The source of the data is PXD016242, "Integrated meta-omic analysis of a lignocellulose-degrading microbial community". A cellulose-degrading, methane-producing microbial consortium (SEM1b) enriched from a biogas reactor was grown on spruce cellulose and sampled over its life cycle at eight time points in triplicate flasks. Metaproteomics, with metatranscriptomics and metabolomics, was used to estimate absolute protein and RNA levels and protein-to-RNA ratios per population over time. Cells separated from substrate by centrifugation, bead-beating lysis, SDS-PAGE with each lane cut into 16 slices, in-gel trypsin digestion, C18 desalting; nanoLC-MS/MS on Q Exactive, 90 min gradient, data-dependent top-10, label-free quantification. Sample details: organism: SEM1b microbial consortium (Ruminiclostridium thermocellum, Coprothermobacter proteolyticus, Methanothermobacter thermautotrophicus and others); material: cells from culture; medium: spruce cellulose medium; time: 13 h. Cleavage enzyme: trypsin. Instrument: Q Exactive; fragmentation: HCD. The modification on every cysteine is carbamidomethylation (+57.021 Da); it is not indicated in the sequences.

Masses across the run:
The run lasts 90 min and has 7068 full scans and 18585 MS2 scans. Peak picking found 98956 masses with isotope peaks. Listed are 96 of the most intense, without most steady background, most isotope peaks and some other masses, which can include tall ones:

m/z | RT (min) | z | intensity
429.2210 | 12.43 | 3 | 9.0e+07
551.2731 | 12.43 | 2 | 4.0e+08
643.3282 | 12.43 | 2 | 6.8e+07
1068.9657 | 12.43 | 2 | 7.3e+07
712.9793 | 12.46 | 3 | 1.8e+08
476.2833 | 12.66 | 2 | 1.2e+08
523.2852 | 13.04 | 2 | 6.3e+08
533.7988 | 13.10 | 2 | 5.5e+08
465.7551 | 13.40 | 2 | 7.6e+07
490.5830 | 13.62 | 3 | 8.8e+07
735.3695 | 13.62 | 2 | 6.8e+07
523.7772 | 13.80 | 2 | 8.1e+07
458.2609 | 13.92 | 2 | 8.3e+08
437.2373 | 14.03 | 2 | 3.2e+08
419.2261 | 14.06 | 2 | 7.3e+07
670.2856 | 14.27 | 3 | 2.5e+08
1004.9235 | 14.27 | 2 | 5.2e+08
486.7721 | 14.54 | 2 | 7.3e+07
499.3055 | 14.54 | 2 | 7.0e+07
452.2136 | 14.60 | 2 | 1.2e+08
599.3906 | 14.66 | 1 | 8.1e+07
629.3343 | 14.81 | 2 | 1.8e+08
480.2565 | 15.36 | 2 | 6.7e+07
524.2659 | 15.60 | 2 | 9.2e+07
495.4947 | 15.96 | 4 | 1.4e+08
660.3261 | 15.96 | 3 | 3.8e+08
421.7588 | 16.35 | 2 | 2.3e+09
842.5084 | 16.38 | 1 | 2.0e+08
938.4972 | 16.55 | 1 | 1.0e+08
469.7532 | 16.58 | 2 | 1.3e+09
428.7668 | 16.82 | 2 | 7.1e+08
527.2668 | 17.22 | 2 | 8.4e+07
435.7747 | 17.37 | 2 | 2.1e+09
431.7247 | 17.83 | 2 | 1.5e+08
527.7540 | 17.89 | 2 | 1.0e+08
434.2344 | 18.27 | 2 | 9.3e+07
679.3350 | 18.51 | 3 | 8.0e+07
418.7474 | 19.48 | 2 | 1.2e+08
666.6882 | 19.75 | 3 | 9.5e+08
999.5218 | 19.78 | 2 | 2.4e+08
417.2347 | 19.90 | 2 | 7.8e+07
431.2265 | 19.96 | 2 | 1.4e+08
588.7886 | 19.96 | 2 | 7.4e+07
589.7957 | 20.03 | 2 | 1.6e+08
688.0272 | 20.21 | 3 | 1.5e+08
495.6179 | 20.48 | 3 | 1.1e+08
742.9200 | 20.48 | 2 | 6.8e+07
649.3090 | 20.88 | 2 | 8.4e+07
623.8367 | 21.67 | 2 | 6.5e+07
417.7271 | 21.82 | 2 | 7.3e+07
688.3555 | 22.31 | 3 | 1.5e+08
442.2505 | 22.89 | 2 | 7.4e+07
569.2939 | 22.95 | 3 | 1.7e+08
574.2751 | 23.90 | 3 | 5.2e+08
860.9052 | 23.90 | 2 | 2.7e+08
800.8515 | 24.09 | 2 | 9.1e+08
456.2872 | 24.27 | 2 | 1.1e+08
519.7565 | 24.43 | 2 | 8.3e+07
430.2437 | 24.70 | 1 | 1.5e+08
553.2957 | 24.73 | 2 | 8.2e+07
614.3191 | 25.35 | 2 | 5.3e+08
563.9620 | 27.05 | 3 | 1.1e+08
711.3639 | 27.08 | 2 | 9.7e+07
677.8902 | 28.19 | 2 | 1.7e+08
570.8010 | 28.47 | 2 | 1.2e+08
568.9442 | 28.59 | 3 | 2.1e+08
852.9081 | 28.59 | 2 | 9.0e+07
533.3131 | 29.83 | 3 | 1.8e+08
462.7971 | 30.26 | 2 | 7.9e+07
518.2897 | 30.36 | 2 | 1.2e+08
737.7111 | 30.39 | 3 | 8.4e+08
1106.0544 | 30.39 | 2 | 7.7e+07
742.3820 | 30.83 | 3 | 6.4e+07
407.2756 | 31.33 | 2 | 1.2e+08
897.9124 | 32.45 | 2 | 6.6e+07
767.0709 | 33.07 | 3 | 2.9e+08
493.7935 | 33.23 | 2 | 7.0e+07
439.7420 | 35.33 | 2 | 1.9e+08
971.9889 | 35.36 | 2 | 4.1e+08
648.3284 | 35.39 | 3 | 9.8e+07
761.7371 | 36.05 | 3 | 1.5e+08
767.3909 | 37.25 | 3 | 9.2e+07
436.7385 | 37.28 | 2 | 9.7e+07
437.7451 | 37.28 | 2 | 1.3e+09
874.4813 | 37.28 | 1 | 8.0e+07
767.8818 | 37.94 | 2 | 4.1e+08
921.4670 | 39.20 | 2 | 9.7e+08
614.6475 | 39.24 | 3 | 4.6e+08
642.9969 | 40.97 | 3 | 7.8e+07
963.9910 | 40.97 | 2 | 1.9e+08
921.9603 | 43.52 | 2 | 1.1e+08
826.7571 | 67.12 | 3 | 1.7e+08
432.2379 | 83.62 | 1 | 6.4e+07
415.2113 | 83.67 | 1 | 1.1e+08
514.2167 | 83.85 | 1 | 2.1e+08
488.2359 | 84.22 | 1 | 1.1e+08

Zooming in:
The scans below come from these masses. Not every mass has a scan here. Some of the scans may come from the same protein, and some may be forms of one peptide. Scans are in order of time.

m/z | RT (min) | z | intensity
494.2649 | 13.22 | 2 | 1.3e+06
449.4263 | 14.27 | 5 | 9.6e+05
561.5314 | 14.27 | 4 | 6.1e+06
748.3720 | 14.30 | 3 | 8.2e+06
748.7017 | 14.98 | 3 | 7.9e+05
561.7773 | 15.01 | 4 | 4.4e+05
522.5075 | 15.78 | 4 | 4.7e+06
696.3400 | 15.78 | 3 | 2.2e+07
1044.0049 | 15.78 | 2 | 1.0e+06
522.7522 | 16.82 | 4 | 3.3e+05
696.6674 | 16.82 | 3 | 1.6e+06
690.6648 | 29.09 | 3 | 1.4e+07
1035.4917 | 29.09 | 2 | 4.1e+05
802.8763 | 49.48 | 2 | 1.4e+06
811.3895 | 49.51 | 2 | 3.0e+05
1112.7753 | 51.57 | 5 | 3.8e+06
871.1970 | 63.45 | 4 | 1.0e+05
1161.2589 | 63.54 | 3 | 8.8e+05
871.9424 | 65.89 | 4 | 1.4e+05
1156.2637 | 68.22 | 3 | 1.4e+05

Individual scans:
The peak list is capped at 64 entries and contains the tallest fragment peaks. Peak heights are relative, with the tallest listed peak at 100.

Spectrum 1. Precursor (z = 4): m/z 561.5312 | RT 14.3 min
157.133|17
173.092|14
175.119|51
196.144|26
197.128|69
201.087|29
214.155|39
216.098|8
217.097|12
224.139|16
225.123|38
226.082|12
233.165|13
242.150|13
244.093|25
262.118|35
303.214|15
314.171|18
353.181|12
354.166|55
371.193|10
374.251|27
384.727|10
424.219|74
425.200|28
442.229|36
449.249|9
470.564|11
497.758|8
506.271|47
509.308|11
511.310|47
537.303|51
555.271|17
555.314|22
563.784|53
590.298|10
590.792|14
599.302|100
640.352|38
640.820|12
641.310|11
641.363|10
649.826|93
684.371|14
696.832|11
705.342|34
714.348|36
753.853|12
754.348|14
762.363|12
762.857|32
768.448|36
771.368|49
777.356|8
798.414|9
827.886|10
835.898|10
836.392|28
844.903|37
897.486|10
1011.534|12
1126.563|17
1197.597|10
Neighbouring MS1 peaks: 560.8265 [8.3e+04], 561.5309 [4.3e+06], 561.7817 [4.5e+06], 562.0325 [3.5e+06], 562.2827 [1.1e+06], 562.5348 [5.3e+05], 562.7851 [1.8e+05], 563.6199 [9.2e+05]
Matched peaks:
mz,ion
599.302,y10++
649.826,y11++
424.219,b4-H2O
354.166,b3-NH3
563.784,y9++
175.119,y1
537.303,b5-H2O
771.368,y13++
506.271,y8++
511.310,y4
214.155,a2
640.352,y5
225.123,b2-NH3
844.903,y14++
714.348,y12++
768.448,y6
442.229,b4
262.118,int FN
705.342,y12-H2O++
762.857,y13-NH3++
201.087,int EA
425.200,b4-NH3
836.392,y14-NH3++
374.251,y3
244.093,int NE
555.314,b5
314.171,int IEA
1126.563,y9
555.271,y9-NH3++
224.139,b2-H2O
303.214,y2
590.792,y10-NH3++
173.092,int TA
684.371,b6-H2O
242.150,b2
353.181,b3-H2O
1011.534,y8
762.363,y13-H2O++
226.082,int NE-H2O
640.820,y11-H2O++
641.310,y11-NH3++
384.727,y6++
835.898,y14-H2O++
371.193,b3
897.486,y7
590.298,y10-H2O++
1197.597,y10
449.249,y7++
798.414,b7-H2O
216.098,int NE-CO
497.758,y8-NH3++
Sequence: QIEAIFNETADNEKEHAKR
How sure: 99%
Lower-ranked matches: none

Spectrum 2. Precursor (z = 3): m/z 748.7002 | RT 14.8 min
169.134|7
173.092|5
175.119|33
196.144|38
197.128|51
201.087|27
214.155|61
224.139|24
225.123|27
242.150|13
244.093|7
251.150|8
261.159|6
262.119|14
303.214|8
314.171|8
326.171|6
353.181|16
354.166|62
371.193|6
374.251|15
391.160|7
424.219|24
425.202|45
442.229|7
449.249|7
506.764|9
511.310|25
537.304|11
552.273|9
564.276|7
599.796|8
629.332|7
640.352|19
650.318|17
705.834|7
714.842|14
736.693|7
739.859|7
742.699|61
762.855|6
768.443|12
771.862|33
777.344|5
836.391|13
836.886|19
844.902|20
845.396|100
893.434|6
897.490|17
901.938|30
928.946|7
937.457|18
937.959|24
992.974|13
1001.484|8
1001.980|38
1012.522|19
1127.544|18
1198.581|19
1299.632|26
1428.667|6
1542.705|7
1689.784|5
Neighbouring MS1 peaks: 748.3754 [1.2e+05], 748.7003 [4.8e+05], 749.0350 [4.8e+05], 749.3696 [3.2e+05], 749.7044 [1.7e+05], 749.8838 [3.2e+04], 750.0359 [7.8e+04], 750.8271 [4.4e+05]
Relative to scan 1, the neutral mass is about 0.98 Da heavier. Shared peaks include that scan's y1, y2, y3, y4, y5, y6, y7 and y7++. Shifted by that mass, divided by the ion's charge: scan 1's y8 to 1012.522, y8++ to 506.764, y9 to 1127.544, y9++ to 564.276, y10 to 1198.581.
Matched peaks:
mz,ion
845.396,y14++
354.166,b3-NH3
742.699,prec-H2O+++
214.155,a2
425.202,b4-NH3
1001.980,y17++
771.862,y13++
175.119,y1
901.938,y15++
201.087,int EA
225.123,b2-NH3
1299.632,y11
511.310,y4
224.139,b2-H2O
937.959,y16++ isotope
424.219,b4-H2O
836.886,y14-NH3++
1012.522,y8
1198.581,y10
640.352,y5
937.457,y16++
1127.544,y9
650.318,y11++
897.490,y7
353.181,b3-H2O
374.251,y3
262.119,int FN
714.842,y12++
992.974,y17-H2O++
242.150,b2
836.391,y14-H2O++
768.443,y6
537.304,b5-H2O
506.764,y8++
599.796,y10++
303.214,y2
314.171,int IEA
391.160,int FNE
449.249,y7++
244.093,int NE
705.834,y12-H2O++
564.276,y9++
928.946,y16-NH3++
442.229,b4
1542.705,y13
1428.667,y12
371.193,b3
762.855,y13-H2O++
261.159,int IF
173.092,int TA
1689.784,y14
Sequence: QIEAIFNETADN[Deamidated]EKEHAKR
How sure: 99%
Lower-ranked matches: none

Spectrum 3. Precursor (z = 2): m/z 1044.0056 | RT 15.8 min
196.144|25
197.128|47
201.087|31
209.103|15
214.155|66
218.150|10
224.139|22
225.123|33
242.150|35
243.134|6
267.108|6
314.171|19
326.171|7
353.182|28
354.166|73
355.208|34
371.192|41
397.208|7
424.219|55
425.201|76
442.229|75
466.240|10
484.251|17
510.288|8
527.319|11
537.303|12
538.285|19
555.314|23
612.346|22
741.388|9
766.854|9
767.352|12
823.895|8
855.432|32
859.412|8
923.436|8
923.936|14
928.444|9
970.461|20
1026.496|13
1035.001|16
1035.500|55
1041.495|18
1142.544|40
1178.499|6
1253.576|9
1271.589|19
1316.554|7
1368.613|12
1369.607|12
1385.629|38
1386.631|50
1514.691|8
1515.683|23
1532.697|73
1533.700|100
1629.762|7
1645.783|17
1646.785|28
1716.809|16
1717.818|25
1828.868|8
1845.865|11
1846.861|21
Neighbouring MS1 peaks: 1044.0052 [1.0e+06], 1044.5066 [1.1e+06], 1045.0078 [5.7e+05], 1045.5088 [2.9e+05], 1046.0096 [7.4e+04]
Relative to scan 1, this peptide measures about 156.10 Da lighter. The peaks in common include scan 1's b2, b3, b4 and b5. Shifted by that mass: that scan's y3 to 218.150 (y2 here), y4 to 355.208 (y3 here), y5 to 484.251 (y4 here), y6 to 612.346 (y5 here), y7 to 741.388 (y6 here).
Matched peaks:
mz,ion
1533.700,y13 isotope
425.201,b4-NH3
442.229,b4
354.166,b3-NH3
1532.697,y13
214.155,a2
1035.500,prec-NH3++
424.219,b4-H2O
1386.631,y12 isotope
371.192,b3
1142.544,y10
1385.629,y12
242.150,b2
355.208,y3
225.123,b2-NH3
855.432,y7
201.087,int EA
353.182,b3-H2O
1646.785,y14 isotope
1717.818,y15 isotope
555.314,b5
1515.683,y13-NH3
612.346,y5
224.139,b2-H2O
1846.861,y16 isotope
970.461,y8
314.171,int IEA
1271.589,y11
538.285,b5-NH3
1041.495,y9
484.251,y4
1645.783,y14
1716.809,y15
1035.001,prec-H2O++
209.103,int HA
923.936,y16++ isotope
767.352,y13++ isotope
1369.607,y12-NH3 isotope
537.303,b5-H2O
1368.613,y12-NH3
527.319,a5
1845.865,y16
218.150,y2
466.240,y4-H2O
1253.576,y11-H2O
741.388,y6
928.444,b8-NH3
766.854,y13++
923.436,y16++
1514.691,y13-H2O
243.134,int IE
267.108,int EH
Sequence: QIEAIFNETADNEKEHAK
How sure: 99%
Lower-ranked matches: none

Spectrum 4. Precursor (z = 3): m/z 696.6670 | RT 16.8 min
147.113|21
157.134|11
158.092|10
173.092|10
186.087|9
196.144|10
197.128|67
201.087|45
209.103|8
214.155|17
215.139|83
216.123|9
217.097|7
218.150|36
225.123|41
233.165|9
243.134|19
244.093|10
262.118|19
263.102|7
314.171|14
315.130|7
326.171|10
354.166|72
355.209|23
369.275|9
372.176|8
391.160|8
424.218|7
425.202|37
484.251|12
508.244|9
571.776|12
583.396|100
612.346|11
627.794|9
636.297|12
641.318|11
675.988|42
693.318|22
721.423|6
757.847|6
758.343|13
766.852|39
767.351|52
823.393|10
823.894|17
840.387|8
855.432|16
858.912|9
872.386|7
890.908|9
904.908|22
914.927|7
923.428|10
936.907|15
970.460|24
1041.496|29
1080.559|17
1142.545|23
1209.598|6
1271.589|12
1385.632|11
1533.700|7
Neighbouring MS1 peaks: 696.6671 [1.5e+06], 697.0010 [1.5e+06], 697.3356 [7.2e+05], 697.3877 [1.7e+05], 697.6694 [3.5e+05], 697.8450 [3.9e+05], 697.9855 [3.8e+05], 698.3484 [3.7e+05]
Against scan 3, this peptide measures about 0.98 Da heavier. Shared peaks include that scan's y7, y8, y9, y10, y11, y12, y13++ and y16++. Moved by the same mass: scan 3's b2 to 243.134, b3 to 372.176.
Matched peaks:
mz,ion
215.139,a2
354.166,b3-H2O
767.351,y13++ isotope
201.087,int EA
225.123,b2-H2O
766.852,y13++
425.202,b4-H2O
218.150,y2
1041.496,y9
970.460,y8
1142.545,y10
355.209,y3
693.318,y12++
147.113,y1
243.134,b2
262.118,int FN
823.894,y14++ isotope
855.432,y7
314.171,int IEA
758.343,y13-NH3++
1271.589,y11
484.251,y4
636.297,y11++
571.776,y10++
612.346,y5
1385.632,y12
923.428,y16++
823.393,y14++
173.092,int TA
244.093,int NE
858.912,y15++
391.160,int FNE
209.103,int HA
372.176,b3
914.927,y16-NH3++
757.847,y13-H2O++
Sequence: Q[Deamidated]IEAIFNETADNEKEHAK
How sure: 99%
Lower-ranked matches: none

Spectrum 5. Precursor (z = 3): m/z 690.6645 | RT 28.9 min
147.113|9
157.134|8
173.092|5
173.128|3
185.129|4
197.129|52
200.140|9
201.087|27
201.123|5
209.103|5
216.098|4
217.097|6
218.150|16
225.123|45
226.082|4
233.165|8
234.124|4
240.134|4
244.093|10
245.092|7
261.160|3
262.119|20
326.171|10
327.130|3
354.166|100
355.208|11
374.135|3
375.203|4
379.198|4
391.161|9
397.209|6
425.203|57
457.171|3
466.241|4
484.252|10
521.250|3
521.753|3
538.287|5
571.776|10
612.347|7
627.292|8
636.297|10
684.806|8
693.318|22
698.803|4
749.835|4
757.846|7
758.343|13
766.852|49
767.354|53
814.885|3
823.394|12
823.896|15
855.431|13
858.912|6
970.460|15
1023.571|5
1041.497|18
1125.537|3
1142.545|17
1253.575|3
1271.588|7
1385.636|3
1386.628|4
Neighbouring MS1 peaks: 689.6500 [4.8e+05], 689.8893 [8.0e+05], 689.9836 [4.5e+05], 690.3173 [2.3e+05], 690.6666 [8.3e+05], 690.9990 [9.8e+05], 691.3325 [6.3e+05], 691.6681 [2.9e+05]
Compared with scan 3, the neutral mass is about 17.02 Da lighter. Shared peaks include scan 3's y5, y7, y8, y9, y10, y11, y12 and y13++. Shifted by that mass: that scan's b2 to 225.123, b3 to 354.166, b4 to 425.203, b5 to 538.287.
Matched peaks:
mz,ion
354.166,b3
425.203,b4
767.354,y13++ isotope
197.129,a2
766.852,y13++
225.123,b2
201.087,int EA
693.318,y12++
262.119,int FN
1041.497,y9
1142.545,y10
218.150,y2
823.896,y14++ isotope
970.460,y8
855.431,y7
758.343,y13-NH3++
823.394,y14++
355.208,y3
636.297,y11++
326.171,a3
244.093,int NE
571.776,y10++
484.252,y4
200.140,y2-H2O
147.113,y1
391.161,int FNE
233.165,int IF-CO
157.134,int AI-CO
627.292,y11-H2O++
684.806,y12-NH3++
1271.588,y11
612.347,y5
757.846,y13-H2O++
858.912,y15++
397.209,a4
173.092,int TA
209.103,int HA
538.287,b5
201.123,y2-NH3
466.241,y4-H2O
1386.628,y12 isotope
216.098,int NE-CO
226.082,int NE-H2O
185.129,int AI
375.203,int IFN
234.124,int FN-CO
1385.636,y12
261.160,int IF
521.753,y9++ isotope
814.885,y14-NH3++
1253.575,y11-H2O
521.250,y9++
Sequence: [Gln->pyro-Glu]-QIEAIFNETADNEKEHAK
How sure: 99%
Lower-ranked matches: none

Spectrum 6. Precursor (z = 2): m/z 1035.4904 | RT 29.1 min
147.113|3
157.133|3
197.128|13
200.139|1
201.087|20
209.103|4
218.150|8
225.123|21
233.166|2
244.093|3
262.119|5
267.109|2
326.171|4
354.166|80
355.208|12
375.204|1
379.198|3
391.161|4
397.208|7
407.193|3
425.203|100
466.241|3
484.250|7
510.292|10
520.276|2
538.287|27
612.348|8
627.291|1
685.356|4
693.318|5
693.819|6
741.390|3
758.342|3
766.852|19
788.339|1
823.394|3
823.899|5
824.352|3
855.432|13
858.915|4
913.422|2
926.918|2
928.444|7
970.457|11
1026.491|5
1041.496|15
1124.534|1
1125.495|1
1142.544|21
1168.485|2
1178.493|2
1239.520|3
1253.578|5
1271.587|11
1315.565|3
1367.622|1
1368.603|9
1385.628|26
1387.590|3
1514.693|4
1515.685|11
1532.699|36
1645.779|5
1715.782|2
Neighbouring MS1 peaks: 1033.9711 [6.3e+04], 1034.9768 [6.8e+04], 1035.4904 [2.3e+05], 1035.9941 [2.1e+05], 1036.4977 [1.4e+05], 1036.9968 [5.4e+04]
The same neutral mass as scan 5, at another charge and at about the same time. Shared peaks include scan 5's y9, y10, y11, y12, y12++, y13++, y14++ and y15++.
Matched peaks:
mz,ion
425.203,b4
354.166,b3
1532.699,y13
538.287,b5
1385.628,y12
1142.544,y10
225.123,b2
201.087,int EA
766.852,y13++
1041.496,y9
197.128,a2
855.432,y7
355.208,y3
970.457,y8
1271.587,y11
510.292,a5
1368.603,y12-NH3
218.150,y2
612.348,y5
484.250,y4
928.444,b8
397.208,a4
693.819,y12++ isotope
262.119,int FN
693.318,y12++
1026.491,prec-H2O++
1253.578,y11-H2O
823.899,y14++ isotope
1645.779,y14
326.171,a3
858.915,y15++
391.161,int FNE
209.103,int HA
685.356,b6
1514.693,y13-H2O
466.241,y4-H2O
741.390,y6
407.193,b4-H2O
823.394,y14++
244.093,int NE
758.342,y13-NH3++
147.113,y1
1715.782,b15
926.918,b16++
267.109,int EH
520.276,b5-H2O
375.204,int IFN
627.291,y11-H2O++
1367.622,y12-H2O
1124.534,y10-H2O
200.139,y2-H2O
Sequence: [Gln->pyro-Glu]-QIEAIFNETADNEKEHAK
How sure: 99%
Lower-ranked matches: none

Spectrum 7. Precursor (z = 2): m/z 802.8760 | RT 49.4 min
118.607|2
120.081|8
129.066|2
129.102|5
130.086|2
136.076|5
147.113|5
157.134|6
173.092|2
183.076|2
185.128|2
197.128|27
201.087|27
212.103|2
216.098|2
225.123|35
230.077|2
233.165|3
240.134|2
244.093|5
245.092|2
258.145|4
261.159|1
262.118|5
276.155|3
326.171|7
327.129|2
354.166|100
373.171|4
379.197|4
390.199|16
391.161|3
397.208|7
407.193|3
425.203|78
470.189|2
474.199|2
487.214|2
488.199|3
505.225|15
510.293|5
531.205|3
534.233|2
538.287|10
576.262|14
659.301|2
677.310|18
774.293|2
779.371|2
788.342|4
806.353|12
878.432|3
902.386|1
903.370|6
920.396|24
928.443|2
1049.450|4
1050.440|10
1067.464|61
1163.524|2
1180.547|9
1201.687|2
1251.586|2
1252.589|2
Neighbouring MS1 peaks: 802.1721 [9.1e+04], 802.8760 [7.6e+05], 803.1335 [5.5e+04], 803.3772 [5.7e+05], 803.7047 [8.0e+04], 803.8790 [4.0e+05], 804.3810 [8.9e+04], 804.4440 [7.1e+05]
Compared with scan 6, this peptide measures about 465.23 Da lighter. Recurring here: that scan's b2, b3, b4, b5, b8 and y1. Moved by the same mass: scan 6's y6 to 276.155 (y2 here), y7 to 390.199 (y3 here), y8 to 505.225 (y4 here), y9 to 576.262 (y5 here), y10 to 677.310 (y6 here).
Matched peaks:
mz,ion
354.166,b3
425.203,b4
1067.464,y9
225.123,b2
201.087,int EA
197.128,a2
920.396,y8
677.310,y6
390.199,y3
505.225,y4
576.262,y5
806.353,y7
1050.440,y9-NH3
538.287,b5
1180.547,y10
120.081,imm(F)
326.171,a3
397.208,a4
157.134,int AI-CO
903.370,y8-NH3
510.293,a5
262.118,int FN
244.093,int NE
147.113,y1
129.102,y1-H2O
1049.450,y9-H2O
788.342,y7-H2O
258.145,y2-H2O
373.171,y3-NH3
391.161,int FNE
276.155,y2
488.199,y4-NH3
407.193,b4-H2O
233.165,int IF-CO
130.086,y1-NH3
173.092,int TA
185.128,int AI
183.076,int EA-H2O
1252.589,y11 isotope
230.077,int DN
1163.524,y10-NH3
487.214,y4-H2O
1251.586,y11
928.443,b8
659.301,y6-H2O
534.233,y9++
216.098,int NE-CO
261.159,int IF
902.386,y8-H2O
Sequence: [Gln->pyro-Glu]-QIEAIFNETADNEK
How sure: 99%
Lower-ranked matches: none

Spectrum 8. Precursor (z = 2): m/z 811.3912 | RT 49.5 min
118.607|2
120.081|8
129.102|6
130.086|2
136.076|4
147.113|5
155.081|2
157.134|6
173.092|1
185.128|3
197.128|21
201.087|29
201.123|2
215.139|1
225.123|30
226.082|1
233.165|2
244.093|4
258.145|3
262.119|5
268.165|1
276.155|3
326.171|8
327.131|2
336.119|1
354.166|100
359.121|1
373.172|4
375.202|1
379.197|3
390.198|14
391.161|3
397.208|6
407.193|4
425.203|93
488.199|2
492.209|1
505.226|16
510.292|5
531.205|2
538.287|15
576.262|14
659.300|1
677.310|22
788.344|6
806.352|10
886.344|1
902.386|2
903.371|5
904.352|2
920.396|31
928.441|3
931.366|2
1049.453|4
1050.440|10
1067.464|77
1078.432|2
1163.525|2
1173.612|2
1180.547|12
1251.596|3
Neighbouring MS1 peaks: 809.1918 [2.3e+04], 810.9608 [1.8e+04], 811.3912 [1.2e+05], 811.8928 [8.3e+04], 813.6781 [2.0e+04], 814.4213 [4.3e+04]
Compared with scan 7, the neutral mass is about 17.03 Da heavier. Recurring here: scan 7's y4, y5, y6, y7, y8, y9, y10 and y11.
Matched peaks:
mz,ion
354.166,b3-NH3
425.203,b4-NH3
1067.464,y9
920.396,y8
225.123,b2-NH3
201.087,int EA
677.310,y6
505.226,y4
538.287,b5-NH3
576.262,y5
390.198,y3
1180.547,y10
806.352,y7
1050.440,y9-NH3
120.081,imm(F)
129.102,y1-H2O
157.134,int AI-CO
788.344,y7-H2O
147.113,y1
262.119,int FN
903.371,y8-NH3
244.093,int NE
1049.453,y9-H2O
373.172,y3-NH3
1251.596,y11
276.155,y2
928.441,b8-NH3
185.128,int AI
258.145,y2-H2O
391.161,int FNE
1163.525,y10-NH3
488.199,y4-NH3
130.086,y1-NH3
902.386,y8-H2O
155.081,int TA-H2O
173.092,int TA
659.300,y6-H2O
226.082,int NE-H2O
492.209,int FNET
375.202,int IFN
359.121,int DNE
Sequence: QIEAIFNETADNEK
How sure: 99%
Lower-ranked matches: none

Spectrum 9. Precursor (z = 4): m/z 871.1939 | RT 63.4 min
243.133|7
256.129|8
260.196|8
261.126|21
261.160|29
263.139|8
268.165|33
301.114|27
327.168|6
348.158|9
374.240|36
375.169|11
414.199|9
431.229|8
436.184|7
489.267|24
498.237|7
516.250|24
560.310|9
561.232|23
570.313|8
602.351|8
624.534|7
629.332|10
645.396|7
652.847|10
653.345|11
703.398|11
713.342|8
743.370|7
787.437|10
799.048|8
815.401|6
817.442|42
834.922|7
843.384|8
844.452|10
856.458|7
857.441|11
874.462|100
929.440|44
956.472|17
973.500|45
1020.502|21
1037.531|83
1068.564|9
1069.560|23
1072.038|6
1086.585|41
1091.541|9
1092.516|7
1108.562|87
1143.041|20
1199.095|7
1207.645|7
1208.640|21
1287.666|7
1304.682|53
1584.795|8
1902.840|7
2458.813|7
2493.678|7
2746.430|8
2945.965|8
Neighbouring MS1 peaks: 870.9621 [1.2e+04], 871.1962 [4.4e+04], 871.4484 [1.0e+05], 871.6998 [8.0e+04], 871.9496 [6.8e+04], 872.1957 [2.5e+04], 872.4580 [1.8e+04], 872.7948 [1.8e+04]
Matched peaks:
mz,ion
874.462,y8
1108.562,y10
1037.531,y9
1304.682,y12
973.500,b9
817.442,y7
1086.585,b10
374.240,b3
268.165,int PVA
261.160,b2
301.114,int NGE
489.267,y4
516.250,int PASIM[Oxidation]
1069.560,b10-NH3
261.126,int IM[Oxidation]
1020.502,y9-NH3
956.472,b9-NH3
653.345,y12++ isotope
857.441,y8-NH3
703.398,y6
375.169,int M[Oxidation]IN
652.847,y12++
787.437,b7
629.332,int PASIM[Oxidation]I
844.452,b8
348.158,int SIM[Oxidation]
560.310,b5
1068.564,b10-H2O
414.199,int EGLN
1091.541,y10-NH3
260.196,y2
256.129,int PAS
1584.795,b15-NH3
431.229,int YPVA
602.351,y5
1207.645,y11
436.184,int YGNT
1287.666,y12-NH3
243.133,int LE
856.458,y8-H2O
Sequence: FLLEGLNGELPASIM[Oxidation]INADYPVAYGNTLDNLK
How sure: 99%
Lower-ranked matches: none

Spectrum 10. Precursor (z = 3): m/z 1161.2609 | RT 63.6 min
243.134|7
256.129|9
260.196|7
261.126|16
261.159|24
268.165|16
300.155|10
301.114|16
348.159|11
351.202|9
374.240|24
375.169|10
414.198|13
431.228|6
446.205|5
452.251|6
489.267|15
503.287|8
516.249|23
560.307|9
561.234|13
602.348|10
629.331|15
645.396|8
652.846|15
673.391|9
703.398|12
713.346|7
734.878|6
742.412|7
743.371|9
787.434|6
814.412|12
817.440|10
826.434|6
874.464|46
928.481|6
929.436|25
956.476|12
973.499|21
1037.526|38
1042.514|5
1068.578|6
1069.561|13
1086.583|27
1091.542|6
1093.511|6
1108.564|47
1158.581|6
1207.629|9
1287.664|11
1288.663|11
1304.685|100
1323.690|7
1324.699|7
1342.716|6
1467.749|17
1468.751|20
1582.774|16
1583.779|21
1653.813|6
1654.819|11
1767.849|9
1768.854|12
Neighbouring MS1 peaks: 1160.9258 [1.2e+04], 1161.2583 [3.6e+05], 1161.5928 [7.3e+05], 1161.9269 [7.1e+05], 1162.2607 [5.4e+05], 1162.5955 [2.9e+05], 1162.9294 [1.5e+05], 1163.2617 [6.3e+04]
Same neutral mass as scan 9, at another charge and at about the same time. The peaks in common include scan 9's y6, y7, y8, y9, y10, y11, y12 and y12++.
Matched peaks:
mz,ion
1304.685,y12
1108.564,y10
874.464,y8
1037.526,y9
1086.583,b10
374.240,b3
261.159,b2
516.249,int PASIM[Oxidation]
973.499,b9
1583.779,y14 isotope
1468.751,y13 isotope
1467.749,y13
261.126,int IM[Oxidation]
1582.774,y14
268.165,int PVA
301.114,int NGE
652.846,y12++
629.331,int PASIM[Oxidation]I
489.267,y4
414.198,int EGLN
1069.561,b10-NH3
703.398,y6
1768.854,y16 isotope
956.476,b9-NH3
1288.663,y12-NH3 isotope
1654.819,y15 isotope
348.159,int SIM[Oxidation]
1287.664,y12-NH3
817.440,y7
602.348,y5
300.155,int LEG
375.169,int M[Oxidation]IN
256.129,int PAS
1767.849,y16
560.307,b5
1207.629,y11
673.391,b6
645.396,a6
503.287,b4
1324.699,b13-H2O isotope
243.134,int LE
1323.690,b13-H2O
260.196,y2
787.434,b7
431.228,int YPVA
1653.813,y15
1091.542,y10-NH3
1068.578,b10-H2O
446.205,int M[Oxidation]INA
Sequence: FLLEGLNGELPASIM[Oxidation]INADYPVAYGNTLDNLK
How sure: 99%
Lower-ranked matches: none

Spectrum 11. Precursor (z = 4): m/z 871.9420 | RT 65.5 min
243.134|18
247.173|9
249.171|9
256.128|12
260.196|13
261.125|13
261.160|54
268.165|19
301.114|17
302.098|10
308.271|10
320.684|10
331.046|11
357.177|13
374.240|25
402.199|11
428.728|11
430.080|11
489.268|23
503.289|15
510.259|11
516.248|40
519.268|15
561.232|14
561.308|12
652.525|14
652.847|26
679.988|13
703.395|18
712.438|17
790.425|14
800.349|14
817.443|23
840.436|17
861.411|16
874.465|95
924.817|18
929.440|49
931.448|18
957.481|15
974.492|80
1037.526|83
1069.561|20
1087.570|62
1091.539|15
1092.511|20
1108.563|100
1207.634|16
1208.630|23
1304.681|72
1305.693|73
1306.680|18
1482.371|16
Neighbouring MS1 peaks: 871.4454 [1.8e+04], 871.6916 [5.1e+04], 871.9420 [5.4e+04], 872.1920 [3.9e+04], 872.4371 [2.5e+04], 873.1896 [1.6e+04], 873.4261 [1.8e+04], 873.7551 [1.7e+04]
Matched peaks:
mz,ion
1108.563,y10
874.465,y8
1037.526,y9
974.492,b9
1305.693,y12 isotope
1304.681,y12
1087.570,b10
261.160,b2
516.248,int PASIM[Oxidation]
652.847,y12++
374.240,b3
817.443,y7
1208.630,y11 isotope
489.268,y4
1069.561,b10-H2O
268.165,int PVA
243.134,int LE
703.395,y6
301.114,int NAD
1207.634,y11
1091.539,y10-NH3
519.268,y9++
503.289,b4
261.125,int IM[Oxidation]
260.196,y2
256.128,int PAS
510.259,y9-H2O++
428.728,y8-H2O++
302.098,int N[Deamidated]GE
Sequence: FLLEGLN[Deamidated]GELPASIM[Oxidation]INADYPVAYGNTLDNLK picked at isotope +2
How sure: 90%
Lower-ranked matches: none

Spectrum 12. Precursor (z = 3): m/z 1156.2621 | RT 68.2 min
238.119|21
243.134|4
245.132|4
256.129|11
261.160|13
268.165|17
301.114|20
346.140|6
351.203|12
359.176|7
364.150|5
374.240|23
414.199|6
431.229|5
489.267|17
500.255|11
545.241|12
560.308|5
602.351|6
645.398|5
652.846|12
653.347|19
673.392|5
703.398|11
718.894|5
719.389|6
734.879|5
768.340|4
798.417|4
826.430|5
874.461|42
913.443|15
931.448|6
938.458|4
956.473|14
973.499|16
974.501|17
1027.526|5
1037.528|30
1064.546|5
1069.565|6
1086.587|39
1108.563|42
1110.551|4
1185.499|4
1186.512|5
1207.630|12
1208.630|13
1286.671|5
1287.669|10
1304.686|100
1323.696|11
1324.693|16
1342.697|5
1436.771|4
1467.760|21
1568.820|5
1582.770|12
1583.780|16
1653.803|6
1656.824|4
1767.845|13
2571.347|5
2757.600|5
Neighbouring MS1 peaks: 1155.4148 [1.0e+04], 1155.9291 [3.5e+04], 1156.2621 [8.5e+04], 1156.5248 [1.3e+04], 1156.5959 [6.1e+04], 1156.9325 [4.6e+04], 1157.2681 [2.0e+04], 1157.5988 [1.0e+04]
Matched peaks:
mz,ion
1304.686,y12
1108.563,y10
874.461,y8
1086.587,b10
1037.528,y9
374.240,b3
238.119,int PAS-H2O
1467.760,y13
301.114,int NGE
653.347,y12++ isotope
268.165,int PVA
974.501,b9 isotope
489.267,y4
973.499,b9
1583.780,y14 isotope
1324.693,b13-H2O isotope
956.473,b9-NH3
1767.845,y16
261.160,b2
1208.630,y11 isotope
652.846,y12++
1582.770,y14
1207.630,y11
500.255,int PASIM
256.129,int PAS
703.398,y6
1323.696,b13-H2O
1287.669,y12-NH3
359.176,int MIN
1653.803,y15
414.199,int EGLN
1069.565,b10-NH3
602.351,y5
673.392,b6
645.398,a6
431.229,int YPVA
560.308,b5
1286.671,y12-H2O
1436.771,b14-H2O
243.134,int LE
245.132,int IM
Sequence: FLLEGLNGELPASIMINADYPVAYGNTLDNLK picked at isotope +1
How sure: 99%
Lower-ranked matches: none

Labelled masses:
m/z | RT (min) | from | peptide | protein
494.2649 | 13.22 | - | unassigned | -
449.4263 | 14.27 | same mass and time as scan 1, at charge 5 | QIEAIFNETADNEKEHAKR | Rubrerythrin (A3DDR5)
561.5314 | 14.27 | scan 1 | QIEAIFNETADNEKEHAKR | Rubrerythrin (A3DDR5)
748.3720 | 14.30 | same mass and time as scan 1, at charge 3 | QIEAIFNETADNEKEHAKR | Rubrerythrin (A3DDR5)
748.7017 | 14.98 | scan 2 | QIEAIFNETADN[Deamidated]EKEHAKR | Rubrerythrin (A3DDR5)
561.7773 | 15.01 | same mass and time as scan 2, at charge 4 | QIEAIFNETADN[Deamidated]EKEHAKR | Rubrerythrin (A3DDR5)
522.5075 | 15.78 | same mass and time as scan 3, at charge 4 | QIEAIFNETADNEKEHAK | Rubrerythrin (A3DDR5)
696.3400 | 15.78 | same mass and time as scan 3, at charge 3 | QIEAIFNETADNEKEHAK | Rubrerythrin (A3DDR5)
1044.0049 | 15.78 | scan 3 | QIEAIFNETADNEKEHAK | Rubrerythrin (A3DDR5)
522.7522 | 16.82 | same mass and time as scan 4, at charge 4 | Q[Deamidated]IEAIFNETADNEKEHAK | Rubrerythrin (A3DDR5)
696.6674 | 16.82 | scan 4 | Q[Deamidated]IEAIFNETADNEKEHAK | Rubrerythrin (A3DDR5)
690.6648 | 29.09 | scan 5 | [Gln->pyro-Glu]-QIEAIFNETADNEKEHAK | Rubrerythrin (A3DDR5)
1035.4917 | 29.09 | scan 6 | [Gln->pyro-Glu]-QIEAIFNETADNEKEHAK | Rubrerythrin (A3DDR5)
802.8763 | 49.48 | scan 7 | [Gln->pyro-Glu]-QIEAIFNETADNEK | Rubrerythrin (A3DDR5)
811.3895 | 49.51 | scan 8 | QIEAIFNETADNEK | Rubrerythrin (A3DDR5)
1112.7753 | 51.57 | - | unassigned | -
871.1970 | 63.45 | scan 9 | FLLEGLNGELPASIM[Oxidation]INADYPVAYGNTLDNLK | Rubrerythrin (A3DDR5)
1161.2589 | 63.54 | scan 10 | FLLEGLNGELPASIM[Oxidation]INADYPVAYGNTLDNLK | Rubrerythrin (A3DDR5)
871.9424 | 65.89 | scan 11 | FLLEGLN[Deamidated]GELPASIM[Oxidation]INADYPVAYGNTLDNLK picked at isotope +2 | Rubrerythrin (A3DDR5)
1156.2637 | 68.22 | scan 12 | FLLEGLNGELPASIMINADYPVAYGNTLDNLK picked at isotope +1 | Rubrerythrin (A3DDR5)

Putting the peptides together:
- Scans 1, 2, 3, 4, 5, 6, 7, 8, 9, 10, 11 and 12: 4 peptides of Rubrerythrin (Cthe_0860, A3DDR5, Acetivibrio thermocellus). These scans cover residues 41-59 and 63-94 of its 197 residues.